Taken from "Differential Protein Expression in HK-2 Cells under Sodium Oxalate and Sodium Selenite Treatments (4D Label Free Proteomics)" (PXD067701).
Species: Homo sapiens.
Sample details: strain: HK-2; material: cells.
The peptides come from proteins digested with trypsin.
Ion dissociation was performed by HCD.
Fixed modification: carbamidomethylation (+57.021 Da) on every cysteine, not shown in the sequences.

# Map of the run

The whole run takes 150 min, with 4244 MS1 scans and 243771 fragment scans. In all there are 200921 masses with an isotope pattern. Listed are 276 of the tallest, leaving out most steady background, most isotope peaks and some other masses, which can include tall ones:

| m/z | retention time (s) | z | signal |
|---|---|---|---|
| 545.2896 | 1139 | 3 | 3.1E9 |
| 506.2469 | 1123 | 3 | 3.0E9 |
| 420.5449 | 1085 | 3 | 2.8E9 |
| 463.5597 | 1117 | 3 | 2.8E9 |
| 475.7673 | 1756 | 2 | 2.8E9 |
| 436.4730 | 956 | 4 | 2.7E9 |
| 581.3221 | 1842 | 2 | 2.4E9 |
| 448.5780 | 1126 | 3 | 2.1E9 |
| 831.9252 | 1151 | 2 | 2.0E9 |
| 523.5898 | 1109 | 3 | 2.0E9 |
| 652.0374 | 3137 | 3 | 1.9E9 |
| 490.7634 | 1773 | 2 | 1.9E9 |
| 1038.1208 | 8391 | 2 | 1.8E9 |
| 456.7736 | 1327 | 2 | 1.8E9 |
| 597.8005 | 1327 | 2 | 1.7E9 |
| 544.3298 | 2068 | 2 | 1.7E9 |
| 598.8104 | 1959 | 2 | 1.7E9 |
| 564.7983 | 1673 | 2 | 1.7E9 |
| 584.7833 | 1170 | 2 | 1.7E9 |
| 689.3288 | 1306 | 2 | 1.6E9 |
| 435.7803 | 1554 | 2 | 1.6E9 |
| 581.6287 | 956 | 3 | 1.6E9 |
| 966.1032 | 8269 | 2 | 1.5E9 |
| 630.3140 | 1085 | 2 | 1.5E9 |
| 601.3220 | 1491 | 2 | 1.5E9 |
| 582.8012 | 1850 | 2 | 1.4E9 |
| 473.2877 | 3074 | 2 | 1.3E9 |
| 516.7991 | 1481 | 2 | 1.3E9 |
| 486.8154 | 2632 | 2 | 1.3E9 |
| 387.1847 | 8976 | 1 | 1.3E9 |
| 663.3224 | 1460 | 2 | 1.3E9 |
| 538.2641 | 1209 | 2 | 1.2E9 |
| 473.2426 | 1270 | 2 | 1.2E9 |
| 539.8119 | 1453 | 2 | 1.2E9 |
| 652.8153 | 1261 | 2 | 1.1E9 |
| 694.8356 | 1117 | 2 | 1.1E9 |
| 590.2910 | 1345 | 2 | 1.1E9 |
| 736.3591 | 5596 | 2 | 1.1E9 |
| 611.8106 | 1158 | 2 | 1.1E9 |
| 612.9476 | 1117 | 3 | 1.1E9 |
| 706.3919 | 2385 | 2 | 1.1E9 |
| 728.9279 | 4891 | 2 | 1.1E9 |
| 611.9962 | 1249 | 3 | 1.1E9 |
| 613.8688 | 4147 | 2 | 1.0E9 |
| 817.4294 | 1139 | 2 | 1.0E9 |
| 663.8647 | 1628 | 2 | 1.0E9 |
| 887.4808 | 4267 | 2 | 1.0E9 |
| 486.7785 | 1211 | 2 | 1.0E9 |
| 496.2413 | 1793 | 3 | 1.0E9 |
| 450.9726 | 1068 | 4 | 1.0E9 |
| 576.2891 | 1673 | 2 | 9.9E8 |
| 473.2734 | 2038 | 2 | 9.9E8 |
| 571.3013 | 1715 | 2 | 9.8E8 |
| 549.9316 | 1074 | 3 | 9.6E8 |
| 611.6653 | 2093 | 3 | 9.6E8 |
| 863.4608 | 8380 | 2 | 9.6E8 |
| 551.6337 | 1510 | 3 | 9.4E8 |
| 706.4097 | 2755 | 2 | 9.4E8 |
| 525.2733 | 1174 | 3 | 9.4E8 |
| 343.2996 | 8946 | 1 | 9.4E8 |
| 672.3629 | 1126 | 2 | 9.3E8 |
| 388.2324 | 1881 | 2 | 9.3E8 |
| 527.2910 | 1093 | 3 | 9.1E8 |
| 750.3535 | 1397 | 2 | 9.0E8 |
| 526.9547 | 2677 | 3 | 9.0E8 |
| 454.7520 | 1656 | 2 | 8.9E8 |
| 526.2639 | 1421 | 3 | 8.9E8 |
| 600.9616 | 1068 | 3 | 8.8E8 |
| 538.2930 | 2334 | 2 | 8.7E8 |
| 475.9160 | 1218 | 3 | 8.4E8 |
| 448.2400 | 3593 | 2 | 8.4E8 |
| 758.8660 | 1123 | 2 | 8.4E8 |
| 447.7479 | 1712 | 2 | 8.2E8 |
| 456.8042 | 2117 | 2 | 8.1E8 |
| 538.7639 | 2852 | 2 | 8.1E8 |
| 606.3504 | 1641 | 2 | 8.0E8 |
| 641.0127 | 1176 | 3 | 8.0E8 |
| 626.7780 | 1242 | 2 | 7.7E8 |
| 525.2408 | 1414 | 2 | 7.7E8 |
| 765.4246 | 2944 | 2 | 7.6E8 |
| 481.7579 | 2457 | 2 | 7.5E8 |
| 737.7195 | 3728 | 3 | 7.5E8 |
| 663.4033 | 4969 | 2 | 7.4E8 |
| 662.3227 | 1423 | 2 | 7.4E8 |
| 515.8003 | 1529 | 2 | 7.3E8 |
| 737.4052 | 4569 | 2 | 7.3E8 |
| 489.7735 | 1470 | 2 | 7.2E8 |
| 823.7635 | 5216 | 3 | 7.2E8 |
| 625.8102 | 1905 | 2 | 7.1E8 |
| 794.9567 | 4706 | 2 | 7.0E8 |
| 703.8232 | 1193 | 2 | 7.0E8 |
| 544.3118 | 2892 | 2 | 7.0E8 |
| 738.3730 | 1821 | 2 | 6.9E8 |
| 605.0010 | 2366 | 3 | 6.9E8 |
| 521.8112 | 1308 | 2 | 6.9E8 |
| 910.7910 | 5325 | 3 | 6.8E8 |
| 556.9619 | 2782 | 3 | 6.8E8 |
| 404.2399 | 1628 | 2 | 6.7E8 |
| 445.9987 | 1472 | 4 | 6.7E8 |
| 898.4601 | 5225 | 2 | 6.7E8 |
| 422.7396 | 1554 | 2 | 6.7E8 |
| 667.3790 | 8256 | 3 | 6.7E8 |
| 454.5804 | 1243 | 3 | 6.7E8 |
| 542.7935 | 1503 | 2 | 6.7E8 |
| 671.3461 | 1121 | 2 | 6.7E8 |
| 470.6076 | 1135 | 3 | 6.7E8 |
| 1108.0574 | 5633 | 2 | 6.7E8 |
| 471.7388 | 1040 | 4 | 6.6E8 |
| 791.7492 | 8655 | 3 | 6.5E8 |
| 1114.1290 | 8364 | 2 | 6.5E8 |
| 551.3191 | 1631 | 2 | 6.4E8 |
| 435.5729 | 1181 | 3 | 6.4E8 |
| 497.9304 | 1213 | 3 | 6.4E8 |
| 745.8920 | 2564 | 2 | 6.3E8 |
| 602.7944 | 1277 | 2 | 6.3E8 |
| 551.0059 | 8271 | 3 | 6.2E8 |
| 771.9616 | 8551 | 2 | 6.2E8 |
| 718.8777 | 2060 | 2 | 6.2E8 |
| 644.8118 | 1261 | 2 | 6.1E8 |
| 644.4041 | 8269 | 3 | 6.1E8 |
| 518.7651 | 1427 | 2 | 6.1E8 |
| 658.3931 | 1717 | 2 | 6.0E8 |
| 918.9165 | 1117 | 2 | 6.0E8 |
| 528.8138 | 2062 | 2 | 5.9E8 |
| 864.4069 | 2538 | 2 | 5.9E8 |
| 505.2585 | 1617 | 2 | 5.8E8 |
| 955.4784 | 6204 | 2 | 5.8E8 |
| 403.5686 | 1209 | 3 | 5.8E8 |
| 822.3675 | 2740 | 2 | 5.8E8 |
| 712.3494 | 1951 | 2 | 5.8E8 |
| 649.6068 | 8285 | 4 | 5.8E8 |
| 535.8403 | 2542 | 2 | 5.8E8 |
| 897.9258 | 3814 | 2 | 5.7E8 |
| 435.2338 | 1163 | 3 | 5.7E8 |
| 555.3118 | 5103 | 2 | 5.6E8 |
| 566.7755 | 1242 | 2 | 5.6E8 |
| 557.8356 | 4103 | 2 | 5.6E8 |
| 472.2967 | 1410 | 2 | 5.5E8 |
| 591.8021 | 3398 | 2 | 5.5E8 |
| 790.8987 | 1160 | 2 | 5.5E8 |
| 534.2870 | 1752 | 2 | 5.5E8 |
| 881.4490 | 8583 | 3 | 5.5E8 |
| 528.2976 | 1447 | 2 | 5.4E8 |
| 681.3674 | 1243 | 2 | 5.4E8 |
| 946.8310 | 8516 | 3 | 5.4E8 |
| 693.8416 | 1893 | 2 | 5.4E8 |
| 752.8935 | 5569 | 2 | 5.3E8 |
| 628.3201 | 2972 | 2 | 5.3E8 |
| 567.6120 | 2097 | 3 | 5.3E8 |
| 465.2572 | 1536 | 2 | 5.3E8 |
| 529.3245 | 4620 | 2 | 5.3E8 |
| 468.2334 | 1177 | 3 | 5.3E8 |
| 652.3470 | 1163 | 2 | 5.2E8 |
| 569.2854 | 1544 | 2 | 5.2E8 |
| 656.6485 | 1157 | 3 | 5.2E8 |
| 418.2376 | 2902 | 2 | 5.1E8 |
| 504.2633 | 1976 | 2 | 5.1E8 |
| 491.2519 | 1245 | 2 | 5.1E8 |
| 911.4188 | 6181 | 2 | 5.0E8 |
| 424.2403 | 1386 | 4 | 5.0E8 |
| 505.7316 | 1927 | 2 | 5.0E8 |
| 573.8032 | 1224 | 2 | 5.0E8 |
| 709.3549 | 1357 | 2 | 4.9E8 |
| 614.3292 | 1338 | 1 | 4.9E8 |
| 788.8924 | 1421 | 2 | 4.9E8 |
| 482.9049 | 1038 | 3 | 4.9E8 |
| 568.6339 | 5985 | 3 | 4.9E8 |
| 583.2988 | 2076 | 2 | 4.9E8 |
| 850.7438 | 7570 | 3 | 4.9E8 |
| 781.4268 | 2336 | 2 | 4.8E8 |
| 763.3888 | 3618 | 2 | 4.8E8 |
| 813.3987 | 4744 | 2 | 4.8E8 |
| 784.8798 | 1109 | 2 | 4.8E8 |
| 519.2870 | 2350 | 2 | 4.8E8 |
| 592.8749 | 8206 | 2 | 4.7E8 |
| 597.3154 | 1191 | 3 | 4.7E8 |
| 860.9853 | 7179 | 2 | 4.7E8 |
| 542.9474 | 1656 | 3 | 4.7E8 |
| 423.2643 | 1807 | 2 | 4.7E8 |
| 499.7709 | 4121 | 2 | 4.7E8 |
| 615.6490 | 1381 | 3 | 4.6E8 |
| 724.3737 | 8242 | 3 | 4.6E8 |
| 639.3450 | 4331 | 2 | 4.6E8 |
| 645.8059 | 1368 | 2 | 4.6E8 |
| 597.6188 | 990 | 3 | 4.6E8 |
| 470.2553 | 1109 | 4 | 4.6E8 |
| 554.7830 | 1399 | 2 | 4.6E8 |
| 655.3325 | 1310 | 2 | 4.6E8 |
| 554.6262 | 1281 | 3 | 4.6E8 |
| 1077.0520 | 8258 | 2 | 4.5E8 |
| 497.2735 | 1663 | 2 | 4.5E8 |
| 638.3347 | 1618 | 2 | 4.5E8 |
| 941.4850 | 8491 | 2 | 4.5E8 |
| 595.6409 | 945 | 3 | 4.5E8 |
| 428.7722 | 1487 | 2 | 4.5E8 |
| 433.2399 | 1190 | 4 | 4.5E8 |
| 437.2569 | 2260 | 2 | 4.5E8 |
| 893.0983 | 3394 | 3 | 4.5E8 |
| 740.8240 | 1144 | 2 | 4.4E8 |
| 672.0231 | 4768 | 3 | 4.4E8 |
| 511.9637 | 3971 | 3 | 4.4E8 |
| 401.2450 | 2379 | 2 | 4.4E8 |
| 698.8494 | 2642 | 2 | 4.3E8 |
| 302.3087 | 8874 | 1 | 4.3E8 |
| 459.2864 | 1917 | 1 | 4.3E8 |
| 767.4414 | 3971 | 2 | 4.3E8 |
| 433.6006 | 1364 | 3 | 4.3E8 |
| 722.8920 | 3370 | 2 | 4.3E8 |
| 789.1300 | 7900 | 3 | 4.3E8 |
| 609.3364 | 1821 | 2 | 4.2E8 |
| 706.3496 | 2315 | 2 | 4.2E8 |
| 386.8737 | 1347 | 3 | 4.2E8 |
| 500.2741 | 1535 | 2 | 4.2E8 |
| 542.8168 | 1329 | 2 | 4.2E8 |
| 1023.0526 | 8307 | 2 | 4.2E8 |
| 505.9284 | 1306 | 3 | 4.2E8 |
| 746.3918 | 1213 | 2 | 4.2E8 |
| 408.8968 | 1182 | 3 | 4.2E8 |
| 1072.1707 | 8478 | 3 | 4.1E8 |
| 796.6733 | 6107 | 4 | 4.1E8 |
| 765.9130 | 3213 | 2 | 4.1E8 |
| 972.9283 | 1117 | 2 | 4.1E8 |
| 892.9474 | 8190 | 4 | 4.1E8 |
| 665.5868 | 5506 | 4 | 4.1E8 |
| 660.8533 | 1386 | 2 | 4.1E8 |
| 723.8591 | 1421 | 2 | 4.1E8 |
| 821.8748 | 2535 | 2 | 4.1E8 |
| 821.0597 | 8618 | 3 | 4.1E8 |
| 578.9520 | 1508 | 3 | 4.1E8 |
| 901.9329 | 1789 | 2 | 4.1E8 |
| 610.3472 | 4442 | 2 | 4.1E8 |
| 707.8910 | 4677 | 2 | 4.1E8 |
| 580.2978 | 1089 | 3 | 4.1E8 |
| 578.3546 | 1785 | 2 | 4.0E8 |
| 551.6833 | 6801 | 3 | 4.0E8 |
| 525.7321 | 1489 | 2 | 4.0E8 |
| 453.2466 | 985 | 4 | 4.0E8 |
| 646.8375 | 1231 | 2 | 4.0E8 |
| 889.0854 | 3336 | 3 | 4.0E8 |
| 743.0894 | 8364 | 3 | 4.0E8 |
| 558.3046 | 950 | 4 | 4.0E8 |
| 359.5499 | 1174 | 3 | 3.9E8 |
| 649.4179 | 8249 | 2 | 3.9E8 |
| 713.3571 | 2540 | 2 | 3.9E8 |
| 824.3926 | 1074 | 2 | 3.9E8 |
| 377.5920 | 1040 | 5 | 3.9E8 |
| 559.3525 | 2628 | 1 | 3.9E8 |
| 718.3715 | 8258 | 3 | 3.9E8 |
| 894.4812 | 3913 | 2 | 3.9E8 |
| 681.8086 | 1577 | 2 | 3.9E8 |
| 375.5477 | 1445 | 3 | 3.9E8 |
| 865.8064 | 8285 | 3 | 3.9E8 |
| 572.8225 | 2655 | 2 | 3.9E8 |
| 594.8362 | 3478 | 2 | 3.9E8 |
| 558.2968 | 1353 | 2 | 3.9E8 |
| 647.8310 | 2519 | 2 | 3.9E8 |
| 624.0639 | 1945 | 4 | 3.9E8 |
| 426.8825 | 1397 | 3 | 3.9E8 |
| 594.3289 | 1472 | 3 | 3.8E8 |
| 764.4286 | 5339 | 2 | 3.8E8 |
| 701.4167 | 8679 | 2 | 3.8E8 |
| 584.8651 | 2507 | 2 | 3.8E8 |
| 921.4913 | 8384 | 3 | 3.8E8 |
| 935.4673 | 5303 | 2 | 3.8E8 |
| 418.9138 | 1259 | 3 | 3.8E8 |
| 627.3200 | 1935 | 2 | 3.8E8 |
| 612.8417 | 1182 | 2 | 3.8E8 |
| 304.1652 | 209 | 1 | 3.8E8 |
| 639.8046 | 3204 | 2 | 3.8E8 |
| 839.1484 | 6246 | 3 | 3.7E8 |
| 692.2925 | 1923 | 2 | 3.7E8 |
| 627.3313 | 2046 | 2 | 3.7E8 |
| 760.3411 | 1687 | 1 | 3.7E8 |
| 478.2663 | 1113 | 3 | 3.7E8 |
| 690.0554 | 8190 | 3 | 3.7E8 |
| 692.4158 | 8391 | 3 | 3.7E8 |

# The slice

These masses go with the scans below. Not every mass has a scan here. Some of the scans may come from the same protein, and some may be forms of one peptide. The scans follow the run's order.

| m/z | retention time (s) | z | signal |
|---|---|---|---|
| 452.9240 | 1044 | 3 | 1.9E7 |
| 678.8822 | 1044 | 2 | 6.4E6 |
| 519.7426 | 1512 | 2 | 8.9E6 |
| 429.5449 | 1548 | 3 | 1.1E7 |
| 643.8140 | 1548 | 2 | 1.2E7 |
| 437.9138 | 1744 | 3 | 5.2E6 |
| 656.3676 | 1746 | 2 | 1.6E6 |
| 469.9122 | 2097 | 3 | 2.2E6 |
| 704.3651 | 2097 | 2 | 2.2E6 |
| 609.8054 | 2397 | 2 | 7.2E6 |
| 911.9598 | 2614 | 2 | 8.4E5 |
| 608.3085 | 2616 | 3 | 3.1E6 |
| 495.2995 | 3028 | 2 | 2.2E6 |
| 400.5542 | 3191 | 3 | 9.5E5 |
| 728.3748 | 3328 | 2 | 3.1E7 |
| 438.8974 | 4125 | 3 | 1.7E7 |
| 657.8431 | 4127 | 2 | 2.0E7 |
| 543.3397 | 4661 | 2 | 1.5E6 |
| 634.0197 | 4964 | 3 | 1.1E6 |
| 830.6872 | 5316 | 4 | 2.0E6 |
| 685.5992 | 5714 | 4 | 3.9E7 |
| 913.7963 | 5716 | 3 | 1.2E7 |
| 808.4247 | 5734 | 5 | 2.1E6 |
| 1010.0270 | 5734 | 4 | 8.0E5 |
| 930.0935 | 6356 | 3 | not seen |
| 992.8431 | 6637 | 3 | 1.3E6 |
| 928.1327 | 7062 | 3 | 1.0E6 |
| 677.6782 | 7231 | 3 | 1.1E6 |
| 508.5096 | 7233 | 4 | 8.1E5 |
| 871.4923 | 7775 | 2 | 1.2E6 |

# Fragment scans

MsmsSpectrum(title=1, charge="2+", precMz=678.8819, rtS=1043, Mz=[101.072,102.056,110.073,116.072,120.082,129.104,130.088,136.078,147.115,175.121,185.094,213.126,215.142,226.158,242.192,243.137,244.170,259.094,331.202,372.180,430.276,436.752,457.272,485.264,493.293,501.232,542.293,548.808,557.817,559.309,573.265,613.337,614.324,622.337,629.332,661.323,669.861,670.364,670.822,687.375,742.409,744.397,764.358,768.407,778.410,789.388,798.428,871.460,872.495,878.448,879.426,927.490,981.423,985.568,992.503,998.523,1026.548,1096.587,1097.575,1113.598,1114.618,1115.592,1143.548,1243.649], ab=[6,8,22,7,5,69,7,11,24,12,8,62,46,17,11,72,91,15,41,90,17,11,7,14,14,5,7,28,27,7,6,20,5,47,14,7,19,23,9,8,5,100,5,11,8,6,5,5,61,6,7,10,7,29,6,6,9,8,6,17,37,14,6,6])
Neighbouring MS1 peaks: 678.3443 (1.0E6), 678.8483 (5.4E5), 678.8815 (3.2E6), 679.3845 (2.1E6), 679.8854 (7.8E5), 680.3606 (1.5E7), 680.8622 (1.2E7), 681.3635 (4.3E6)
Best candidate: IEELKGQEVSPK 99%
Protein: Ubiquitin carboxyl-terminal hydrolase isozyme L1 (UCHL1, P09936)
Annotation:
m/z 147.115: y1
m/z 244.170: y2
m/z 331.202: y3
m/z 430.276: y4
m/z 559.309: y5
m/z 687.375: y6
m/z 744.397: y7
m/z 872.495: y8
m/z 436.752: y8++
m/z 985.568: y9
m/z 493.293: y9++
m/z 1114.618: y10
m/z 557.817: y10++
m/z 1243.649: y11
m/z 622.337: y11++
m/z 243.137: b2
m/z 372.180: b3
m/z 485.264: b4
m/z 798.428: b7
m/z 927.490: b8
m/z 1026.548: b9
m/z 1113.598: b10
m/z 129.104: y1-H2O
m/z 130.088: y1-NH3
m/z 226.158: y2-H2O
m/z 542.293: y5-NH3
m/z 1096.587: y10-H2O
m/z 1097.575: y10-NH3
m/z 548.808: y10-H2O++
m/z 613.337: y11-H2O++
m/z 215.142: a2
m/z 457.272: a4
m/z 669.861: precursor-H2O++
m/z 670.364: precursor-NH3++
m/z 185.094: int. SP
m/z 259.094: int. EE
m/z 101.072: imm Q
m/z 102.056: imm E

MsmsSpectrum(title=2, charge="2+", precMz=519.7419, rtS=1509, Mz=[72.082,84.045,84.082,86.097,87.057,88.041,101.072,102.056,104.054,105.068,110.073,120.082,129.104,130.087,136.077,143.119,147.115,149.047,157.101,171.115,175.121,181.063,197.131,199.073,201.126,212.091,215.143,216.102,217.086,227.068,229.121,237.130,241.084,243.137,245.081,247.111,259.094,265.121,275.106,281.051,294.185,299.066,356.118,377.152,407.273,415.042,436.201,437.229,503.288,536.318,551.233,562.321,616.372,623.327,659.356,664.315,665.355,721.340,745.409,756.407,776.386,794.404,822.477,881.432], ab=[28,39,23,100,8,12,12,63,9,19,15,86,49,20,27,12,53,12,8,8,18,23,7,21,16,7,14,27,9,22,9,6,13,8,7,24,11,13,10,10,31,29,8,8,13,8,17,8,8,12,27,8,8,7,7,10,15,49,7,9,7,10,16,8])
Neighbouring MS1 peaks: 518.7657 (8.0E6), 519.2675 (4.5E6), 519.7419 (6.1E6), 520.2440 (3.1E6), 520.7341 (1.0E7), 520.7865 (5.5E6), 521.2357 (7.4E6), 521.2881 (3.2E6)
Best candidate: EDEEELFK 99%
Protein: Ran-specific GTPase-activating protein (RANBP1, P43487)
Annotation:
m/z 147.115: y1
m/z 294.185: y2
m/z 407.273: y3
m/z 536.318: y4
m/z 665.355: y5
m/z 794.404: y6
m/z 245.081: b2
m/z 129.104: y1-H2O
m/z 130.087: y1-NH3
m/z 776.386: y6-H2O
m/z 227.068: b2-H2O
m/z 356.118: b3-H2O
m/z 102.056: a1
m/z 217.086: a2
m/z 84.045: imm E-H2O
m/z 84.082: imm K-NH3
m/z 86.097: imm L/I
m/z 88.041: imm D
m/z 120.082: imm F

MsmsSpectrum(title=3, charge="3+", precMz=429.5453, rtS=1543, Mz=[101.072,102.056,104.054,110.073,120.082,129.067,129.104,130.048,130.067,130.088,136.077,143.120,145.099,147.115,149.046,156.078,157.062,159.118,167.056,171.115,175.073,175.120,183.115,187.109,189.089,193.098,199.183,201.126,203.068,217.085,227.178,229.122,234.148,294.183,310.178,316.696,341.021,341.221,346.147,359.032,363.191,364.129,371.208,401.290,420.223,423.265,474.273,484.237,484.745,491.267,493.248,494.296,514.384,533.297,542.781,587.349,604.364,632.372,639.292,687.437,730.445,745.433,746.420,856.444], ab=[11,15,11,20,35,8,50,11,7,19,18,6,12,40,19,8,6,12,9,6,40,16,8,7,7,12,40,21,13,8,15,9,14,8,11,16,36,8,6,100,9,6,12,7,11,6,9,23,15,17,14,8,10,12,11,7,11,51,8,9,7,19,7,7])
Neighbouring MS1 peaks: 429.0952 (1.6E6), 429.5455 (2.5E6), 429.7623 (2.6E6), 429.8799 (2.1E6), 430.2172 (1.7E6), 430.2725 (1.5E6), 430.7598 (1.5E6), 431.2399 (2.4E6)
Best candidate: DSVEDHLAWSK 99%
Protein: Peroxiredoxin-6 (PRDX6, P30041)
Annotation:
m/z 147.115: y1
m/z 234.148: y2
m/z 420.223: y3
m/z 491.267: y4
m/z 371.208: y6++
m/z 856.444: y7
m/z 493.248: y8++
m/z 542.781: y9++
m/z 203.068: b2
m/z 129.104: y1-H2O
m/z 130.088: y1-NH3
m/z 484.237: y8-H2O++
m/z 175.073: a2
m/z 102.056: imm E
m/z 110.073: imm H

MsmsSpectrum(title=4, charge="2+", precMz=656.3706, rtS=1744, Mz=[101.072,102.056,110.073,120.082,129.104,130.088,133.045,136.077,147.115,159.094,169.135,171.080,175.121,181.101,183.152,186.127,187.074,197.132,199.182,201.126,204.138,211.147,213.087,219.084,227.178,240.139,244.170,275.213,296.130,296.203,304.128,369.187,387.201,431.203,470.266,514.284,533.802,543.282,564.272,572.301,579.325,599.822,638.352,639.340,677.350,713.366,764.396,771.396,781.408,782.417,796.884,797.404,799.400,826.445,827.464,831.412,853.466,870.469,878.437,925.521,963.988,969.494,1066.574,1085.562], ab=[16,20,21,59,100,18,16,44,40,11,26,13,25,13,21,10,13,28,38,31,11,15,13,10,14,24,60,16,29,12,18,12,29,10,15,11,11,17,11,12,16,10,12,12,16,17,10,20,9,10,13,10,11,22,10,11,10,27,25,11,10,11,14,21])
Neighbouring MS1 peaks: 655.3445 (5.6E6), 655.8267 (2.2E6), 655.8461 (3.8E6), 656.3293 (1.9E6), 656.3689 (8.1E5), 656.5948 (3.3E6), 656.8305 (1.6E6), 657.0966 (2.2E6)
Best candidate: IICVLGHVDTGK 99%
Protein: Eukaryotic translation initiation factor 5B (EIF5B, O60841)
Annotation:
m/z 147.115: y1
m/z 204.138: y2
m/z 713.366: y7
m/z 826.445: y8
m/z 925.521: y9
m/z 1085.562: y10
m/z 543.282: y10++
m/z 599.822: y11++
m/z 227.178: b2
m/z 129.104: y1-H2O
m/z 130.088: y1-NH3
m/z 186.127: y2-H2O
m/z 199.182: a2
m/z 110.073: imm H
m/z 133.045: imm C(cam)

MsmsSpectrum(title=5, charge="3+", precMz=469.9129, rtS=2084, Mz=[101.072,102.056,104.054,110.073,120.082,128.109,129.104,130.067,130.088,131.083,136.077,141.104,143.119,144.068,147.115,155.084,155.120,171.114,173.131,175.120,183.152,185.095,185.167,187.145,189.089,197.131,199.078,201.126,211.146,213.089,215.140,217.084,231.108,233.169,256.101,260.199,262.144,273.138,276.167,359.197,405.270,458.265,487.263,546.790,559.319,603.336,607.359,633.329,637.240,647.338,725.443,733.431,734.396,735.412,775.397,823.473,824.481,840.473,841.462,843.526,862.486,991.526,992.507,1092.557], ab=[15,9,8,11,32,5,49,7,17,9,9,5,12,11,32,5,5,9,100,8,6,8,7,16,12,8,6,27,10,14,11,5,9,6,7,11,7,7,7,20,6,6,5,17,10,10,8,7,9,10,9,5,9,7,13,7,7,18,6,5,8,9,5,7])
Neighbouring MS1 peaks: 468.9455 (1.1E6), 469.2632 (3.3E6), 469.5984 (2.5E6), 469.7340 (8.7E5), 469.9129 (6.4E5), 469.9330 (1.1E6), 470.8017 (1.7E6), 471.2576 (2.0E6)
Best candidate: DTGVFLQYTHAR 40%; or anything else 60%
Protein: Probable arginine--tRNA ligase, mitochondrial (RARS2, Q5T160), if the peptide is right
Annotation:
m/z 175.120: y1
m/z 647.338: y5
m/z 775.397: y6
m/z 217.084: b2
m/z 633.329: b6
m/z 189.089: a2
m/z 101.072: imm Q
m/z 110.073: imm H
m/z 120.082: imm F
m/z 136.077: imm Y

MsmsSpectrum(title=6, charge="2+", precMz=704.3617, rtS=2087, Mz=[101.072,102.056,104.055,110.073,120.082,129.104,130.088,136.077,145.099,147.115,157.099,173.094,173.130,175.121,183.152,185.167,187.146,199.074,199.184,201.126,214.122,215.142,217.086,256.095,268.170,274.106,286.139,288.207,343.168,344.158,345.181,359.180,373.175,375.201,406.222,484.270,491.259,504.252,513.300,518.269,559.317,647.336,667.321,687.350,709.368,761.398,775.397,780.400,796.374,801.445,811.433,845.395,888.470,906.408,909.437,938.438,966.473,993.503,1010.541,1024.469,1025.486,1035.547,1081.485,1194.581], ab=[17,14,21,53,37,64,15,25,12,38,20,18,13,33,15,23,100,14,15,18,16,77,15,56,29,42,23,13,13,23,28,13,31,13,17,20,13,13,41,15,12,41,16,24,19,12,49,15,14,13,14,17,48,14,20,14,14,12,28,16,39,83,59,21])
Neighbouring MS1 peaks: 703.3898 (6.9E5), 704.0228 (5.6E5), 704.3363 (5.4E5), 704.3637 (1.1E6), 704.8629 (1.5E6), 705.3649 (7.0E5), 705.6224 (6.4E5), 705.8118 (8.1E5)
Best candidate: DTGVFLQYTHAR 99%
Protein: Probable arginine--tRNA ligase, mitochondrial (RARS2, Q5T160)
Annotation:
m/z 175.121: y1
m/z 484.270: y4
m/z 647.336: y5
m/z 775.397: y6
m/z 888.470: y7
m/z 1035.547: y8
m/z 518.269: y8++
m/z 217.086: b2
m/z 274.106: b3
m/z 373.175: b4
m/z 761.398: b7
m/z 1025.486: b9
m/z 199.074: b2-H2O
m/z 256.095: b3-H2O
m/z 345.181: a4
m/z 101.072: imm Q
m/z 110.073: imm H
m/z 120.082: imm F
m/z 136.077: imm Y

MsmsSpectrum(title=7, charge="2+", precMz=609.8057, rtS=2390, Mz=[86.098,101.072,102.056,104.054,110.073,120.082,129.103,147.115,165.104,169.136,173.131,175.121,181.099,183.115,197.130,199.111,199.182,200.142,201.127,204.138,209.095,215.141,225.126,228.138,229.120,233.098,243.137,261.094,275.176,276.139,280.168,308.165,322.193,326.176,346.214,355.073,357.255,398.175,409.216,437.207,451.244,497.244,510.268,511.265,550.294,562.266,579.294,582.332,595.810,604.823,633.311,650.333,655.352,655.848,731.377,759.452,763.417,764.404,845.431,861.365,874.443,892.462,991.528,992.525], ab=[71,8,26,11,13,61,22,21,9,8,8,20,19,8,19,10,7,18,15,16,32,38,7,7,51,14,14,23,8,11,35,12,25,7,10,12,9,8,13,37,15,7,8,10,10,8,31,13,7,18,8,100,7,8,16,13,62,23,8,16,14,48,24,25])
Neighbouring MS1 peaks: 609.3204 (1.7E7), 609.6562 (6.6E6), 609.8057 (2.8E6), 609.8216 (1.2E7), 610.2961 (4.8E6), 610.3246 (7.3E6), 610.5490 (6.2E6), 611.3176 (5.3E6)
Best candidate: MEINPEMLNK 90%
Protein: Ubiquitin carboxyl-terminal hydrolase isozyme L1 (UCHL1, P09936)
Annotation:
m/z 147.115: y1
m/z 731.377: y6
m/z 845.431: y7
m/z 261.094: b2
m/z 129.103: y1-H2O
m/z 233.098: a2
m/z 86.098: imm L/I
m/z 102.056: imm E
m/z 104.054: imm M

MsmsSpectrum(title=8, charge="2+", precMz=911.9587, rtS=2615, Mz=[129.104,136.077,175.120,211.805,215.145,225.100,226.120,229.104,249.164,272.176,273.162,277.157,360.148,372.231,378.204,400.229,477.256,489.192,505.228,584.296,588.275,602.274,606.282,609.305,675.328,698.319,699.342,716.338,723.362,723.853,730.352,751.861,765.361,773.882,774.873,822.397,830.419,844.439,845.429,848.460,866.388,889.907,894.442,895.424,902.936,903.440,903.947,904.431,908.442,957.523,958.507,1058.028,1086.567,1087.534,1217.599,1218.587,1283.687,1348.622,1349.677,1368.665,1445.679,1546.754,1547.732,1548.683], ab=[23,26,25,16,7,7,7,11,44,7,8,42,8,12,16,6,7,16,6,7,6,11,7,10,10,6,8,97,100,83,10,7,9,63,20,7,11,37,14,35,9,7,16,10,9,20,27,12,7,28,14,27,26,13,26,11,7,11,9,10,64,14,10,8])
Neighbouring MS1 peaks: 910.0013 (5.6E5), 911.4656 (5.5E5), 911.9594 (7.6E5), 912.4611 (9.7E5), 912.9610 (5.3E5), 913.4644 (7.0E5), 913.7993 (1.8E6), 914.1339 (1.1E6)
Best candidate: YITPMMELKPNAGSDR 99%
Protein: Ran-specific GTPase-activating protein (RANBP1, P43487)
Annotation:
m/z 175.120: y1
m/z 505.228: y5
m/z 716.338: y7
m/z 844.439: y8
m/z 957.523: y9
m/z 1086.567: y10
m/z 1217.599: y11
m/z 609.305: y11++
m/z 1348.622: y12
m/z 1445.679: y13
m/z 723.362: y13++
m/z 1546.754: y14
m/z 773.882: y14++
m/z 830.419: y15++
m/z 277.157: b2
m/z 378.204: b3
m/z 866.388: b7
m/z 723.853: b13++
m/z 360.148: y3-NH3
m/z 698.319: y7-H2O
m/z 765.361: y14-NH3++
m/z 588.275: b5-H2O
m/z 249.164: a2
m/z 902.936: precursor-H2O++
m/z 903.440: precursor-NH3++
m/z 229.104: int. PM
m/z 602.274: int. PMMEL
m/z 136.077: imm Y
m/z 903.947: precursor-NH3++ isotope

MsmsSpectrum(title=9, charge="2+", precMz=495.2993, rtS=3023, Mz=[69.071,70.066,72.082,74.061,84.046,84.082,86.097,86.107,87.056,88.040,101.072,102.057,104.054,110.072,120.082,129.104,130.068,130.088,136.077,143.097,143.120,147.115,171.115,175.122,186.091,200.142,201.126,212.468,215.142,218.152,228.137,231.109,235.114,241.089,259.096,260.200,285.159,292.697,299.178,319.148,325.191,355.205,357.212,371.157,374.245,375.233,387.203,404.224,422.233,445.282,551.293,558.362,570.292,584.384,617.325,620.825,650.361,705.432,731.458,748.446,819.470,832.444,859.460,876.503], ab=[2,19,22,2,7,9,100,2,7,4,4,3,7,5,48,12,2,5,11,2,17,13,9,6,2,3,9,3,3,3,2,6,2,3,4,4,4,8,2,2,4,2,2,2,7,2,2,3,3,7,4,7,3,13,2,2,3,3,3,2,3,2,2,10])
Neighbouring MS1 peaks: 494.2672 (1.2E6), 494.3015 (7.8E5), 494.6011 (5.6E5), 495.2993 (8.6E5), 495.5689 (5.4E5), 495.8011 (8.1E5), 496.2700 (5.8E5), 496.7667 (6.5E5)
Best candidate: IGNFIANLK 99%
Protein: Probable arginine--tRNA ligase, mitochondrial (RARS2, Q5T160)
Annotation:
m/z 147.115: y1
m/z 260.200: y2
m/z 374.245: y3
m/z 445.282: y4
m/z 558.362: y5
m/z 705.432: y6
m/z 819.470: y7
m/z 876.503: y8
m/z 171.115: b2
m/z 285.159: b3
m/z 129.104: y1-H2O
m/z 130.088: y1-NH3
m/z 357.212: y3-NH3
m/z 143.120: a2
m/z 186.091: int. AN
m/z 200.142: int. NL-CO
m/z 228.137: int. NL
m/z 84.082: imm K-NH3
m/z 86.097: imm L/I
m/z 87.056: imm N
m/z 120.082: imm F

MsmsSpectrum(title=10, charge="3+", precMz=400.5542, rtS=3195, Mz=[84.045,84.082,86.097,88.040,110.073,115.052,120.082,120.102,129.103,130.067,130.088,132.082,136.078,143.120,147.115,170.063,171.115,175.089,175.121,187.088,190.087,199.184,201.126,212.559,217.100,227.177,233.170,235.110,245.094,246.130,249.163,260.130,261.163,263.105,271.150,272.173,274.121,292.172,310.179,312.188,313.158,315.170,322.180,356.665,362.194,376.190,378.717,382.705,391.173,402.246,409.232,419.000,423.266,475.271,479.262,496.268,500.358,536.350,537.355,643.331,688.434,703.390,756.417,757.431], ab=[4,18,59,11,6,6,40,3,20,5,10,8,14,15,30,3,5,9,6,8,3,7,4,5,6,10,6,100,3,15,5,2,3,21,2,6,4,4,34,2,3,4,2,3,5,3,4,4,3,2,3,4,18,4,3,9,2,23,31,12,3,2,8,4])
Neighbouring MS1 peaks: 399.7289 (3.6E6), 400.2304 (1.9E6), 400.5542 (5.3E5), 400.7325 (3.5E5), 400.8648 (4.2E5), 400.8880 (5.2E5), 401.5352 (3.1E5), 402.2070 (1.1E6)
Best candidate: SWGILFSHPR 90%
Protein: Peroxiredoxin-6 (PRDX6, P30041)
Annotation:
m/z 175.121: y1
m/z 272.173: y2
m/z 409.232: y3
m/z 496.268: y4
m/z 643.331: y5
m/z 756.417: y6
m/z 378.717: y6++
m/z 274.121: b2
m/z 313.158: y5-H2O++
m/z 246.130: a2
m/z 86.097: imm L/I
m/z 110.073: imm H
m/z 120.082: imm F

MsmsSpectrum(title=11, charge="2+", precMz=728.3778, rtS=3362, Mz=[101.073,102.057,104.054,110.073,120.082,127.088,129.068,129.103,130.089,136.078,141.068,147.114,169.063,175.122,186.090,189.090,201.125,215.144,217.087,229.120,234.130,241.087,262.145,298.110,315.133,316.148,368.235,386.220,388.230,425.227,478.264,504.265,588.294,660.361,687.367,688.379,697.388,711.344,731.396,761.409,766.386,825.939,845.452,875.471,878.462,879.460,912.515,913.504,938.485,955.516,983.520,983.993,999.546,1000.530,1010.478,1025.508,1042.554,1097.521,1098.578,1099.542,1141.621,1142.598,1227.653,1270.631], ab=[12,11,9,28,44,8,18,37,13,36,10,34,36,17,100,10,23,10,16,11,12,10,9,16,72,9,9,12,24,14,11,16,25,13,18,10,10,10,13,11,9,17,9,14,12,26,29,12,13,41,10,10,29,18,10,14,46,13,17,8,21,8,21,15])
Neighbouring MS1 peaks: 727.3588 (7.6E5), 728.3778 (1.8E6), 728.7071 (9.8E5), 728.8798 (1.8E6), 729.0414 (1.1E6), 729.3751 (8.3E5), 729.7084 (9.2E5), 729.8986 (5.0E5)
Best candidate: GQEVSPK(carb)VYFMK 90%
Protein: Ubiquitin carboxyl-terminal hydrolase isozyme L1 (UCHL1, P09936)
Annotation:
m/z 147.114: y1
m/z 425.227: y3
m/z 588.294: y4
m/z 687.367: y5
m/z 955.516: y7
m/z 478.264: y7++
m/z 1042.554: y8
m/z 1141.621: y9
m/z 186.090: b2
m/z 315.133: b3
m/z 129.103: y1-H2O
m/z 130.089: y1-NH3
m/z 938.485: y7-NH3
m/z 169.063: b2-NH3
m/z 298.110: b3-NH3
m/z 201.125: int. EV-CO
m/z 229.120: int. EV
m/z 368.235: int. PK(carb)V
m/z 101.073: imm Q
m/z 102.057: imm E
m/z 104.054: imm M
m/z 120.082: imm F
m/z 136.078: imm Y

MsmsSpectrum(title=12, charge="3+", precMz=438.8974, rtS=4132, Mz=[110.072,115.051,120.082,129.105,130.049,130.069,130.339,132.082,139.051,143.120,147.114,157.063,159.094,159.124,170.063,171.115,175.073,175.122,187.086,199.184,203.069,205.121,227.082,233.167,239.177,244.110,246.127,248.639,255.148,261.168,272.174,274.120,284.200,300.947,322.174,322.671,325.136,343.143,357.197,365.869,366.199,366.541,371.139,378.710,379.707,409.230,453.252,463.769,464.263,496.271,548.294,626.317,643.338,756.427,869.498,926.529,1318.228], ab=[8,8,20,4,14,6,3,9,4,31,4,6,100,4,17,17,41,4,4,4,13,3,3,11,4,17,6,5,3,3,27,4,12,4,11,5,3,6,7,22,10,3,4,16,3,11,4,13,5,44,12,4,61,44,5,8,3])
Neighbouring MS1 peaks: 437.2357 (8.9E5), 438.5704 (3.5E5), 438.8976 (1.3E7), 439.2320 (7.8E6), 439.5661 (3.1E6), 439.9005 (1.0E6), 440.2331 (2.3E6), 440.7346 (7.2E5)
Compared with scan 10, this peptide measures about 115.03 Da heavier. Recurring here: scan 10's y1, y2, y3, y4, y5, y6 and y6++.
Best candidate: DSWGILFSHPR 99%
Protein: Peroxiredoxin-6 (PRDX6, P30041)
Annotation:
m/z 175.122: y1
m/z 272.174: y2
m/z 409.230: y3
m/z 205.121: y3++
m/z 496.271: y4
m/z 248.639: y4++
m/z 643.338: y5
m/z 322.174: y5++
m/z 756.427: y6
m/z 378.710: y6++
m/z 869.498: y7
m/z 926.529: y8
m/z 463.769: y8++
m/z 203.069: b2
m/z 255.148: y2-NH3
m/z 626.317: y5-NH3
m/z 548.294: y9-NH3++
m/z 371.139: b3-H2O
m/z 175.073: a2
m/z 143.120: int. GI-CO
m/z 171.115: int. GI
m/z 244.110: int. WG
m/z 246.127: int. SW-CO
m/z 274.120: int. SW
m/z 284.200: int. GIL
m/z 357.197: int. WGI
m/z 110.072: imm H
m/z 120.082: imm F
m/z 159.094: imm W

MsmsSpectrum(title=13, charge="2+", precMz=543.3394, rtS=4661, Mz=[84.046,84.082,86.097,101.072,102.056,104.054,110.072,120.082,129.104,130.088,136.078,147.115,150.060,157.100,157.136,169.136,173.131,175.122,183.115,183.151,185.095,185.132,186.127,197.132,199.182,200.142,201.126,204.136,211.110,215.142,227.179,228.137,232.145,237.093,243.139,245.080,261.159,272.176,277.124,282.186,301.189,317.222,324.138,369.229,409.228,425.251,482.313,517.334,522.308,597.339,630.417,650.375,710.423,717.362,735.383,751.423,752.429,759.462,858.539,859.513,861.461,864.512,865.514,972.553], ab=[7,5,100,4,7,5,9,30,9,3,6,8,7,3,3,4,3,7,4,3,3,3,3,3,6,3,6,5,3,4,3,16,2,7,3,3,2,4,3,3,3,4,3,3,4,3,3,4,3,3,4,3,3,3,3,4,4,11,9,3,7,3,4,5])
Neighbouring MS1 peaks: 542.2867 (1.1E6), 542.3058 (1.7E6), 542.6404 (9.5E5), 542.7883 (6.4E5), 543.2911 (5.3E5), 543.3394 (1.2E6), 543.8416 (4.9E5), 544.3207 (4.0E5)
Best candidate: INVELSLLGK 99%
Protein: Large ribosomal subunit protein uL6 (RPL9, P32969)
Annotation:
m/z 147.115: y1
m/z 204.136: y2
m/z 317.222: y3
m/z 517.334: y5
m/z 630.417: y6
m/z 759.462: y7
m/z 858.539: y8
m/z 228.137: b2
m/z 129.104: y1-H2O
m/z 130.088: y1-NH3
m/z 186.127: y2-H2O
m/z 211.110: b2-NH3
m/z 751.423: b7-H2O
m/z 752.429: b7-NH3
m/z 864.512: b8-H2O
m/z 865.514: b8-NH3
m/z 200.142: a2
m/z 173.131: int. LS-CO
m/z 183.115: int. LS-H2O
m/z 199.182: int. LL-CO
m/z 201.126: int. LS
m/z 227.179: int. LL
m/z 84.046: imm E-H2O
m/z 84.082: imm K-NH3
m/z 86.097: imm L/I
m/z 102.056: imm E

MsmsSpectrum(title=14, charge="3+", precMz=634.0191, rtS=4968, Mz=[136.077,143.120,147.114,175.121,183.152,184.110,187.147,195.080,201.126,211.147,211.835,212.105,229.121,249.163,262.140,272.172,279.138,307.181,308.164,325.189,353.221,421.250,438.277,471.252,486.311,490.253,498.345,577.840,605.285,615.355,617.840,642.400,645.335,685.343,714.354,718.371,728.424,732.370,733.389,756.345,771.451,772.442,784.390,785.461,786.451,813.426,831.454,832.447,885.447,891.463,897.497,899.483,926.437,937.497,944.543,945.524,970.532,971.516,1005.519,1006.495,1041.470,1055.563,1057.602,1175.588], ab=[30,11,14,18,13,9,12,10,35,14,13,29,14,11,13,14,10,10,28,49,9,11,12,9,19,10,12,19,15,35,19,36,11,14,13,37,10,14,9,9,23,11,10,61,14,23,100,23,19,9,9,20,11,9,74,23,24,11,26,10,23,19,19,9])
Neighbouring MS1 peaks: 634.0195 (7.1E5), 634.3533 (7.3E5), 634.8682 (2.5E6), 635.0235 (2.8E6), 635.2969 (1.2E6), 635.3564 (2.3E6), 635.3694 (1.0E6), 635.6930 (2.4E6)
Best candidate: PALAYESVVAQEGSPILR 98%
Protein: Plexin-A1 (PLXNA1, Q9UIW2)
Annotation:
m/z 175.121: y1
m/z 498.345: y4
m/z 642.400: y6
m/z 771.451: y7
m/z 899.483: y8
m/z 970.532: y9
m/z 353.221: b4
m/z 645.335: b6
m/z 732.370: b7
m/z 714.354: b7-H2O
m/z 813.426: b8-H2O
m/z 136.077: imm Y

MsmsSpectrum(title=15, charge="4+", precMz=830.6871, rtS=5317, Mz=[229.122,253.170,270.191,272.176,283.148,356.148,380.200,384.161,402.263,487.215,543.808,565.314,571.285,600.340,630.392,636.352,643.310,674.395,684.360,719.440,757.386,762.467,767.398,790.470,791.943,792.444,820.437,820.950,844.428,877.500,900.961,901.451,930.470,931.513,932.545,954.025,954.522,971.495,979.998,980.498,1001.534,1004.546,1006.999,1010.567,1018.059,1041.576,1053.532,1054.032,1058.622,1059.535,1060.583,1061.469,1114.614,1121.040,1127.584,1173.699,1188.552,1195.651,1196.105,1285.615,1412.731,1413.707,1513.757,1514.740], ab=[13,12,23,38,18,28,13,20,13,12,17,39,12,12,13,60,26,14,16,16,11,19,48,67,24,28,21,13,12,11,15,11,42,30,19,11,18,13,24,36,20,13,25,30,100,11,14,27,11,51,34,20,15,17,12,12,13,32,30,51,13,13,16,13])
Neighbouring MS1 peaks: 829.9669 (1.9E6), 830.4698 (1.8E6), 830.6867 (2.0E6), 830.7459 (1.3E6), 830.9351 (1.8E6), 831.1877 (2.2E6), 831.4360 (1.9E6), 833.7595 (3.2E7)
Best candidate: LRPPPSAAPQAILCHPSLQPEEYMAYVQR 90%
Protein: Protein OS-9 (OS9, Q13438)
Annotation:
m/z 565.314: y4
m/z 636.352: y5
m/z 767.398: y6
m/z 930.470: y7
m/z 1188.552: y9
m/z 1285.615: y10
m/z 643.310: y10++
m/z 270.191: b2
m/z 719.440: b7
m/z 790.470: b8
m/z 543.808: b11++
m/z 600.340: b12++
m/z 954.025: b18++
m/z 1018.059: b19++
m/z 1195.651: b22++
m/z 253.170: b2-NH3
m/z 272.176: b5-H2O++
m/z 762.467: a8
m/z 356.148: int. PEE
m/z 954.522: b18++ isotope

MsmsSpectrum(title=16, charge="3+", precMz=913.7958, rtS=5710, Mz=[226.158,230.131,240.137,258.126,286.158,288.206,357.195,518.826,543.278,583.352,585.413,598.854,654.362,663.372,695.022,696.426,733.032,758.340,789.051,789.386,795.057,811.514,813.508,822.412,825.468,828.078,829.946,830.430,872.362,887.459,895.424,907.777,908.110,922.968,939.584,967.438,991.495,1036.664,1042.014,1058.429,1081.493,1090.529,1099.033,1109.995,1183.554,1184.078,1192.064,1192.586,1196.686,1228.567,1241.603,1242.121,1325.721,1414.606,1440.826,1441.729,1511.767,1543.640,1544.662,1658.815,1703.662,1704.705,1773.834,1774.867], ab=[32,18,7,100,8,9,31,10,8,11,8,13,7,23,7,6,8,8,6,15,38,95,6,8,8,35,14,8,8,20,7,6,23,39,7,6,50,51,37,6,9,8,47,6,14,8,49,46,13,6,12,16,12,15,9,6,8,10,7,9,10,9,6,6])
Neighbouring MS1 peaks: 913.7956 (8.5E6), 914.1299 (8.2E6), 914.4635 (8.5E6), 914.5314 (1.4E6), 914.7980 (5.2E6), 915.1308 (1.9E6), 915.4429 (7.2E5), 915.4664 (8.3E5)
Best candidate: AWVWNTHADFADECPKPELLAIR 99%
Protein: Ran-specific GTPase-activating protein (RANBP1, P43487)
Annotation:
m/z 288.206: y2
m/z 585.413: y5
m/z 811.514: y7
m/z 939.584: y8
m/z 1036.664: y9
m/z 518.826: y9++
m/z 1196.686: y10
m/z 598.854: y10++
m/z 1325.721: y11
m/z 663.372: y11++
m/z 1511.767: y13
m/z 829.946: y14++
m/z 887.459: y15++
m/z 922.968: y16++
m/z 991.495: y17++
m/z 1042.014: y18++
m/z 1099.033: y19++
m/z 1192.064: y20++
m/z 795.057: y20+++
m/z 1241.603: y21++
m/z 828.078: y21+++
m/z 258.126: b2
m/z 357.195: b3
m/z 543.278: b4
m/z 895.424: b7
m/z 1081.493: b9
m/z 1228.567: b10
m/z 1414.606: b12
m/z 1543.640: b13
m/z 1703.662: b14
m/z 654.362: y11-H2O++
m/z 1090.529: y19-NH3++
m/z 1183.554: y20-NH3++
m/z 230.131: a2
m/z 907.777: precursor-H2O+++
m/z 908.110: precursor-NH3+++
m/z 226.158: int. PK
m/z 286.158: int. WV

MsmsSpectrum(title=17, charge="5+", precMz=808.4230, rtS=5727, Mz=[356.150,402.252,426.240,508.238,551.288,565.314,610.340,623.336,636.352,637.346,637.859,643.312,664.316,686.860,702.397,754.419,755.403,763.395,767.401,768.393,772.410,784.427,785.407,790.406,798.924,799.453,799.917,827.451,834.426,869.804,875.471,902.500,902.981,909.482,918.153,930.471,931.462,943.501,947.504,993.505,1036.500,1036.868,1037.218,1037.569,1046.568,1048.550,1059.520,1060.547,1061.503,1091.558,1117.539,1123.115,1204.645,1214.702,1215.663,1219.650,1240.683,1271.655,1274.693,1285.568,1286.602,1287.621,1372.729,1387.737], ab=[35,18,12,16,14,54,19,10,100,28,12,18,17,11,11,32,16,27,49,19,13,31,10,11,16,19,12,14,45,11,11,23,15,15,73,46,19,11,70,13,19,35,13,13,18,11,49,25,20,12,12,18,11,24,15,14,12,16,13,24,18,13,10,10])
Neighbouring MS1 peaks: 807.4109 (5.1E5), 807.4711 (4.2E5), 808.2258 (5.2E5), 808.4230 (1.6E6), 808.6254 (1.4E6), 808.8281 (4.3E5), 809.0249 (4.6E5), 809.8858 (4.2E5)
Best candidate: LCPHPLLRPPPSAAPQAILCHPSLQPEEYMAYVQR via the M+1 peak 50%; or LCPHPLLRPPPSAAPQAILCHPSLQ(deam)PEEYMAYVQR 25%; or LCPHPLLRPPPSAAPQ(deam)AILCHPSLQPEEYMAYVQR 10%; or anything else 15%
Protein: Protein OS-9 (OS9, Q13438)
Annotation, taking the likeliest candidate:
m/z 402.252: y3
m/z 565.314: y4
m/z 636.352: y5
m/z 767.401: y6
m/z 930.471: y7
m/z 1059.520: y8
m/z 1285.568: y10
m/z 643.312: y10++
m/z 1117.539: y18++
m/z 508.238: b4
m/z 754.419: b14++
m/z 902.500: b17++
m/z 875.471: b24+++
m/z 918.153: b25+++
m/z 993.505: b27+++
m/z 356.150: int. PEE
m/z 426.240: int. PSLQ

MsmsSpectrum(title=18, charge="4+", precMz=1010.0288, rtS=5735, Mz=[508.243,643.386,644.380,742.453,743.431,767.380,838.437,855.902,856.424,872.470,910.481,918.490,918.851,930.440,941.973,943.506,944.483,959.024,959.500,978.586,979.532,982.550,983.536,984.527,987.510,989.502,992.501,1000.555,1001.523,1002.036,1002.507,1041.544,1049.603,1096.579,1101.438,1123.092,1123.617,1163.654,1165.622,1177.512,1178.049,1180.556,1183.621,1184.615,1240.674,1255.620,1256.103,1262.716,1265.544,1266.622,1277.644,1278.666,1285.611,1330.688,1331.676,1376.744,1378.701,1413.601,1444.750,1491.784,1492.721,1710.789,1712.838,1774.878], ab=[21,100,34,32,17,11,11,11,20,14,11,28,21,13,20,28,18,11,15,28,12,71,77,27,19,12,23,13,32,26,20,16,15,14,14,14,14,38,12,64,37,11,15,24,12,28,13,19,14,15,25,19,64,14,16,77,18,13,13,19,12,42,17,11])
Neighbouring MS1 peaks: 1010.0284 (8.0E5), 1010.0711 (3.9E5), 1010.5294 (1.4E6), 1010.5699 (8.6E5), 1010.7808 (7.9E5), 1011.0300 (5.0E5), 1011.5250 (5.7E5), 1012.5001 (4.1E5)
Relative to scan 15, the neutral mass is about 717.37 Da heavier. The peaks in common include scan 15's y6 and y10. Shifted by that mass, divided by the ion's charge: that scan's b12++ to 959.024 (b18++ here), b19++ to 1376.744 (b25++ here).
Best candidate: LCPHPLLRPPPSAAPQAILCHPSLQPEEYMAYVQR 60%; or anything else 40%
Protein: Protein OS-9 (OS9, Q13438), if the peptide is right
Annotation:
m/z 767.380: y6
m/z 930.440: y7
m/z 1285.611: y10
m/z 1710.789: y14
m/z 855.902: y14++
m/z 508.243: b4
m/z 959.024: b18++
m/z 1376.744: b25++
m/z 1163.654: b10-H2O

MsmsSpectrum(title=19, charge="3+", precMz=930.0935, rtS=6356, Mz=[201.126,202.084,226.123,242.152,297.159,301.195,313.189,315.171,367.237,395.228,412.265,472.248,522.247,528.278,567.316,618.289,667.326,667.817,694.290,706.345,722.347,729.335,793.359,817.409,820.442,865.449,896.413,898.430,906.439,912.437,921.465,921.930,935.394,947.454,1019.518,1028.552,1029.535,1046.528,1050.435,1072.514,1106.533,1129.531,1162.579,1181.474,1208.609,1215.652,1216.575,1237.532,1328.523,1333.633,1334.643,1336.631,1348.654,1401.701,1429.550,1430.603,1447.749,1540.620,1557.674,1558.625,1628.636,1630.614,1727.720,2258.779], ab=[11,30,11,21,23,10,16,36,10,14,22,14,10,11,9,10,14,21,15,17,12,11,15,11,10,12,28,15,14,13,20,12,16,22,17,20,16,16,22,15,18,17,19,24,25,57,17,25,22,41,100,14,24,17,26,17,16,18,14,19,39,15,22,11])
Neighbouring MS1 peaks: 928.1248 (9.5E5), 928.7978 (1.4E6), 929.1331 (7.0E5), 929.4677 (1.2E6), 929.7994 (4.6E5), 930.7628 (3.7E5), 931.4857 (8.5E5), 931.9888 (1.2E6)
Best candidate: NSITDACLSVVAQTFMDSCSTSEHK 90%
Protein: Plexin-A1 (PLXNA1, Q9UIW2)
Annotation:
m/z 935.394: y8
m/z 1050.435: y9
m/z 1181.474: y10
m/z 1328.523: y11
m/z 1429.550: y12
m/z 1628.636: y14
m/z 1727.720: y15
m/z 1237.532: y22++
m/z 202.084: b2
m/z 315.171: b3
m/z 1540.620: y13-NH3
m/z 297.159: b3-H2O

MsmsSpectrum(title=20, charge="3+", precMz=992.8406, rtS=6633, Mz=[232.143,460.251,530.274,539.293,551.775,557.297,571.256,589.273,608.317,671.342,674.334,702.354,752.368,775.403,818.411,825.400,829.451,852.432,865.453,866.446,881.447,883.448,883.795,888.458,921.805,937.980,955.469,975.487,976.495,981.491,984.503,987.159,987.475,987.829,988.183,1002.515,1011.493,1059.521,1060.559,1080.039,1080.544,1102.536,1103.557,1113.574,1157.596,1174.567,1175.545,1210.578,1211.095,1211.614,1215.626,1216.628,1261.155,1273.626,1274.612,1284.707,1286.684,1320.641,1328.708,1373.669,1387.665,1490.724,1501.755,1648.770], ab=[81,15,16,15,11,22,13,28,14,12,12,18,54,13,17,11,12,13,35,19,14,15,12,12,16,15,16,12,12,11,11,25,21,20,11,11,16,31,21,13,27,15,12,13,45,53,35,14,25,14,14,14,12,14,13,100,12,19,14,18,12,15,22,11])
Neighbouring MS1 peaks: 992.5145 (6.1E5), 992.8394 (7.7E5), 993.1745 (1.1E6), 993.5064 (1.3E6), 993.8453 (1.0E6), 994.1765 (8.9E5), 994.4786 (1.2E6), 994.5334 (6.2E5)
Best candidate: VDDKVNFHFILFNNVDGHLYELDGR 99%
Protein: Ubiquitin carboxyl-terminal hydrolase isozyme L1 (UCHL1, P09936)
Annotation:
m/z 232.143: y2
m/z 460.251: y4
m/z 752.368: y6
m/z 865.453: y7
m/z 1002.515: y8
m/z 1059.521: y9
m/z 530.274: y9++
m/z 1174.567: y10
m/z 1273.626: y11
m/z 1387.665: y12
m/z 1648.770: y14
m/z 881.447: y15++
m/z 937.980: y16++
m/z 1011.493: y17++
m/z 1080.039: y18++
m/z 1210.578: y20++
m/z 557.297: b5
m/z 671.342: b6
m/z 818.411: b7
m/z 955.469: b8
m/z 1102.536: b9
m/z 551.775: b9++
m/z 1215.626: b10
m/z 608.317: b10++
m/z 1328.708: b11
m/z 852.432: b14++
m/z 984.503: y8-H2O
m/z 539.293: b5-H2O
m/z 987.159: precursor-NH3+++
m/z 1080.544: y18++ isotope
m/z 1216.628: b10 isotope

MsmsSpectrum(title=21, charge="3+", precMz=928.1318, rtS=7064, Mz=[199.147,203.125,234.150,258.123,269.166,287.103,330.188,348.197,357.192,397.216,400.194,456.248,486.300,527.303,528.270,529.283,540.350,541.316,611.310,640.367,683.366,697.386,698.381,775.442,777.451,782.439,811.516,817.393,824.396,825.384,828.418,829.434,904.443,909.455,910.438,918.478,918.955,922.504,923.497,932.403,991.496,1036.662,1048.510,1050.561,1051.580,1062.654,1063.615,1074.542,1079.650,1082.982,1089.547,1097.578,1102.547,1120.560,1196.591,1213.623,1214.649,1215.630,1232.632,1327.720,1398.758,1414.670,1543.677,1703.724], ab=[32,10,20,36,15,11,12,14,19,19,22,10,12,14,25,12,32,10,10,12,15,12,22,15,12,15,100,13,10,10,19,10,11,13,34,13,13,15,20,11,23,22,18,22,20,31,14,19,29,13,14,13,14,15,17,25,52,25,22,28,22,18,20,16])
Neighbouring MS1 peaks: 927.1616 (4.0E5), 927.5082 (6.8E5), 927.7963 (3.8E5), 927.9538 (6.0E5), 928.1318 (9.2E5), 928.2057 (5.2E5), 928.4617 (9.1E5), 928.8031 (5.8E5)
Best candidate: none found

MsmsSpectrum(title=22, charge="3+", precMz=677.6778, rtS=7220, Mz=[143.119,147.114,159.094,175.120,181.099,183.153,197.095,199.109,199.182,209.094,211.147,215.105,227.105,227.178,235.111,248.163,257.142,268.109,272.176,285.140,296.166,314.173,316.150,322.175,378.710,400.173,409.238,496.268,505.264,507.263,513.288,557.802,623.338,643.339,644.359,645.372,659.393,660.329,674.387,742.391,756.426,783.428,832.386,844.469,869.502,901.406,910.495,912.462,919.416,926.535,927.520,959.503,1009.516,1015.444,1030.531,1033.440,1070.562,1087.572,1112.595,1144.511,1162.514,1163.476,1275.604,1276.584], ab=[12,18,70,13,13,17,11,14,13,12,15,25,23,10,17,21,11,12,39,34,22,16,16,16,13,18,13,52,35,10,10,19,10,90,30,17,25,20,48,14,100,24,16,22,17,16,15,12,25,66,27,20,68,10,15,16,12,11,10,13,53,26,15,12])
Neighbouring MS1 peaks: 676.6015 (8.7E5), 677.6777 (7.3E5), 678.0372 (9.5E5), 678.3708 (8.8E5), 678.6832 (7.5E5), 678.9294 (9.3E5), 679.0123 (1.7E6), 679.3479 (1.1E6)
Compared with scan 12, the neutral mass is about 716.34 Da heavier. Recurring here: that scan's y3, y4, y5, y5++, y6, y6++, y7 and y8. Moved by the same mass: that scan's b2 to 919.416 (b8 here).
Best candidate: FHDFLGDSWGILFSHPR 99%
Protein: Peroxiredoxin-6 (PRDX6, P30041)
Annotation:
m/z 175.120: y1
m/z 272.176: y2
m/z 409.238: y3
m/z 496.268: y4
m/z 643.339: y5
m/z 322.175: y5++
m/z 756.426: y6
m/z 378.710: y6++
m/z 869.502: y7
m/z 926.535: y8
m/z 1112.595: y9
m/z 285.140: b2
m/z 400.173: b3
m/z 660.329: b5
m/z 832.386: b7
m/z 919.416: b8
m/z 1162.514: b10
m/z 1275.604: b11
m/z 901.406: b8-H2O
m/z 1144.511: b10-H2O
m/z 257.142: a2
m/z 159.094: imm W
Probably mixed in: ILIDTGEPAIPEYISCLK, charge 3, m/z 678.04; its peaks: y1 147.114, b2 227.178, y4 507.263, b9 910.495, y7 912.462, y8 1009.516

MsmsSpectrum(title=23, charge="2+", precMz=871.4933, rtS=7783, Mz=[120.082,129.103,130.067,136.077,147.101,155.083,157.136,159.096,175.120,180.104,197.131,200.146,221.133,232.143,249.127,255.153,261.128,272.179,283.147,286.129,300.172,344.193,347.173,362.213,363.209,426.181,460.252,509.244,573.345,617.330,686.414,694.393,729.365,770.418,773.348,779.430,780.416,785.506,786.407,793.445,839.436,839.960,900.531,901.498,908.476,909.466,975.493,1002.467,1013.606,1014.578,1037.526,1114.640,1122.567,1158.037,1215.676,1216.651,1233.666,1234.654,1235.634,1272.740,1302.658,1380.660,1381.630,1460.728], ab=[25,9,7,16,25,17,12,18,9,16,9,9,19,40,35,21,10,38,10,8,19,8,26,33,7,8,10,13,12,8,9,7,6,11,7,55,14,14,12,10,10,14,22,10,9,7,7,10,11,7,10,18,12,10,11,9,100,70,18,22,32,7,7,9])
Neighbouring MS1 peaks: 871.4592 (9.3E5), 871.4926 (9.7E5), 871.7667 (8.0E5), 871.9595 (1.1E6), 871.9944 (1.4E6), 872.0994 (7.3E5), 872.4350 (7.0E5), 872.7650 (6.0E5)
Best candidate: ALPGMGTTIDVILIN(deam)GR 99%
Protein: Eukaryotic translation initiation factor 5B (EIF5B, O60841)
Annotation:
m/z 175.120: y1
m/z 232.143: y2
m/z 347.173: y3
m/z 460.252: y4
m/z 573.345: y5
m/z 686.414: y6
m/z 785.506: y7
m/z 900.531: y8
m/z 1013.606: y9
m/z 1114.640: y10
m/z 1215.676: y11
m/z 1272.740: y12
m/z 779.430: y15++
m/z 729.365: b8
m/z 770.418: y15-H2O++
m/z 157.136: a2

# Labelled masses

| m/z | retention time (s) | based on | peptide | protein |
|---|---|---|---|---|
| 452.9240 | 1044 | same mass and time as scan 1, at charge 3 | IEELKGQEVSPK | UCHL1 |
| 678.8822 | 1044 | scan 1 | IEELKGQEVSPK | UCHL1 |
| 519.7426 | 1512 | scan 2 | EDEEELFK | RANBP1 |
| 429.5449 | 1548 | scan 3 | DSVEDHLAWSK | PRDX6 |
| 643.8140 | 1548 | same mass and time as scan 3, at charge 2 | DSVEDHLAWSK | PRDX6 |
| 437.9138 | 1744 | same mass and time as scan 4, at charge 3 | IICVLGHVDTGK | EIF5B |
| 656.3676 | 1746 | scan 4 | IICVLGHVDTGK | EIF5B |
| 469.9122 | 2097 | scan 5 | DTGVFLQYTHAR (only a guess) | RARS2, if the peptide is right |
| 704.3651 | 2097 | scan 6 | DTGVFLQYTHAR | RARS2 |
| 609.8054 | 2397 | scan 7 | MEINPEMLNK | UCHL1 |
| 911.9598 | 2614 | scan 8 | YITPMMELKPNAGSDR | RANBP1 |
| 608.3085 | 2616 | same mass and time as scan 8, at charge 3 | YITPMMELKPNAGSDR | RANBP1 |
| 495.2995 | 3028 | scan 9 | IGNFIANLK | RARS2 |
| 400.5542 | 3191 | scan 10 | SWGILFSHPR | PRDX6 |
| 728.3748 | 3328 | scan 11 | GQEVSPK(carb)VYFMK | UCHL1 |
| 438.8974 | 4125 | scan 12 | DSWGILFSHPR | PRDX6 |
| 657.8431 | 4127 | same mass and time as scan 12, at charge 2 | DSWGILFSHPR | PRDX6 |
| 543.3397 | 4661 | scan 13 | INVELSLLGK | RPL9 |
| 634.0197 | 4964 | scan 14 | PALAYESVVAQEGSPILR | PLXNA1 |
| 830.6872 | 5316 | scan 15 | LRPPPSAAPQAILCHPSLQPEEYMAYVQR | OS9 |
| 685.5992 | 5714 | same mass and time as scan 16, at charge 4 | AWVWNTHADFADECPKPELLAIR | RANBP1 |
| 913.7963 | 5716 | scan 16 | AWVWNTHADFADECPKPELLAIR | RANBP1 |
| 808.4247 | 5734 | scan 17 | LCPHPLLRPPPSAAPQAILCHPSLQPEEYMAYVQR via the M+1 peak (modification uncertain) | OS9 |
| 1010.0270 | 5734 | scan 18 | LCPHPLLRPPPSAAPQAILCHPSLQPEEYMAYVQR (uncertain) | OS9, if the peptide is right |
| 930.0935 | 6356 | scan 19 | NSITDACLSVVAQTFMDSCSTSEHK | PLXNA1 |
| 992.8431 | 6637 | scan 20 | VDDKVNFHFILFNNVDGHLYELDGR | UCHL1 |
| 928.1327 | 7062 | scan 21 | unknown | - |
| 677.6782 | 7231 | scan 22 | FHDFLGDSWGILFSHPR | PRDX6 |
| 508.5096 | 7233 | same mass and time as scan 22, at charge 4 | FHDFLGDSWGILFSHPR | PRDX6 |
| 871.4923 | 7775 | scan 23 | ALPGMGTTIDVILIN(deam)GR | EIF5B |

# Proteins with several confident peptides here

- Scans 1, 7, 11 and 20: 4 peptides of Ubiquitin carboxyl-terminal hydrolase isozyme L1 (UCHL1, P09936). These scans cover residues 6-15, 67-83 and 154-178 of its 223 residues.
- Scans 2, 8 and 16: 3 peptides of Ran-specific GTPase-activating protein (RANBP1, P43487). These scans cover residues 43-50 and 103-141 of its 201 residues.
- Scans 3, 10, 12 and 22: 4 peptides of Peroxiredoxin-6 (PRDX6, P30041). These scans cover residues 25-41 and 74-84 of its 224 residues.
- Scans 4 and 23: 2 peptides of Eukaryotic translation initiation factor 5B (EIF5B, O60841). These scans cover residues 633-644 and 865-881 of its 1220 residues.
- Scans 6 and 9: 2 peptides of Probable arginine--tRNA ligase, mitochondrial (RARS2, Q5T160). These scans cover residues 150-158 and 458-469 of its 578 residues. Scan 5 may belong here too.
- Scans 14 and 19: 2 peptides of Plexin-A1 (PLXNA1, Q9UIW2). These scans cover residues 471-488 and 1766-1790 of its 1896 residues.
- Scans 15 and 17: 2 peptides of Protein OS-9 (OS9, Q13438). These scans cover residues 227-261 of its 667 residues. Scan 18 may belong here too.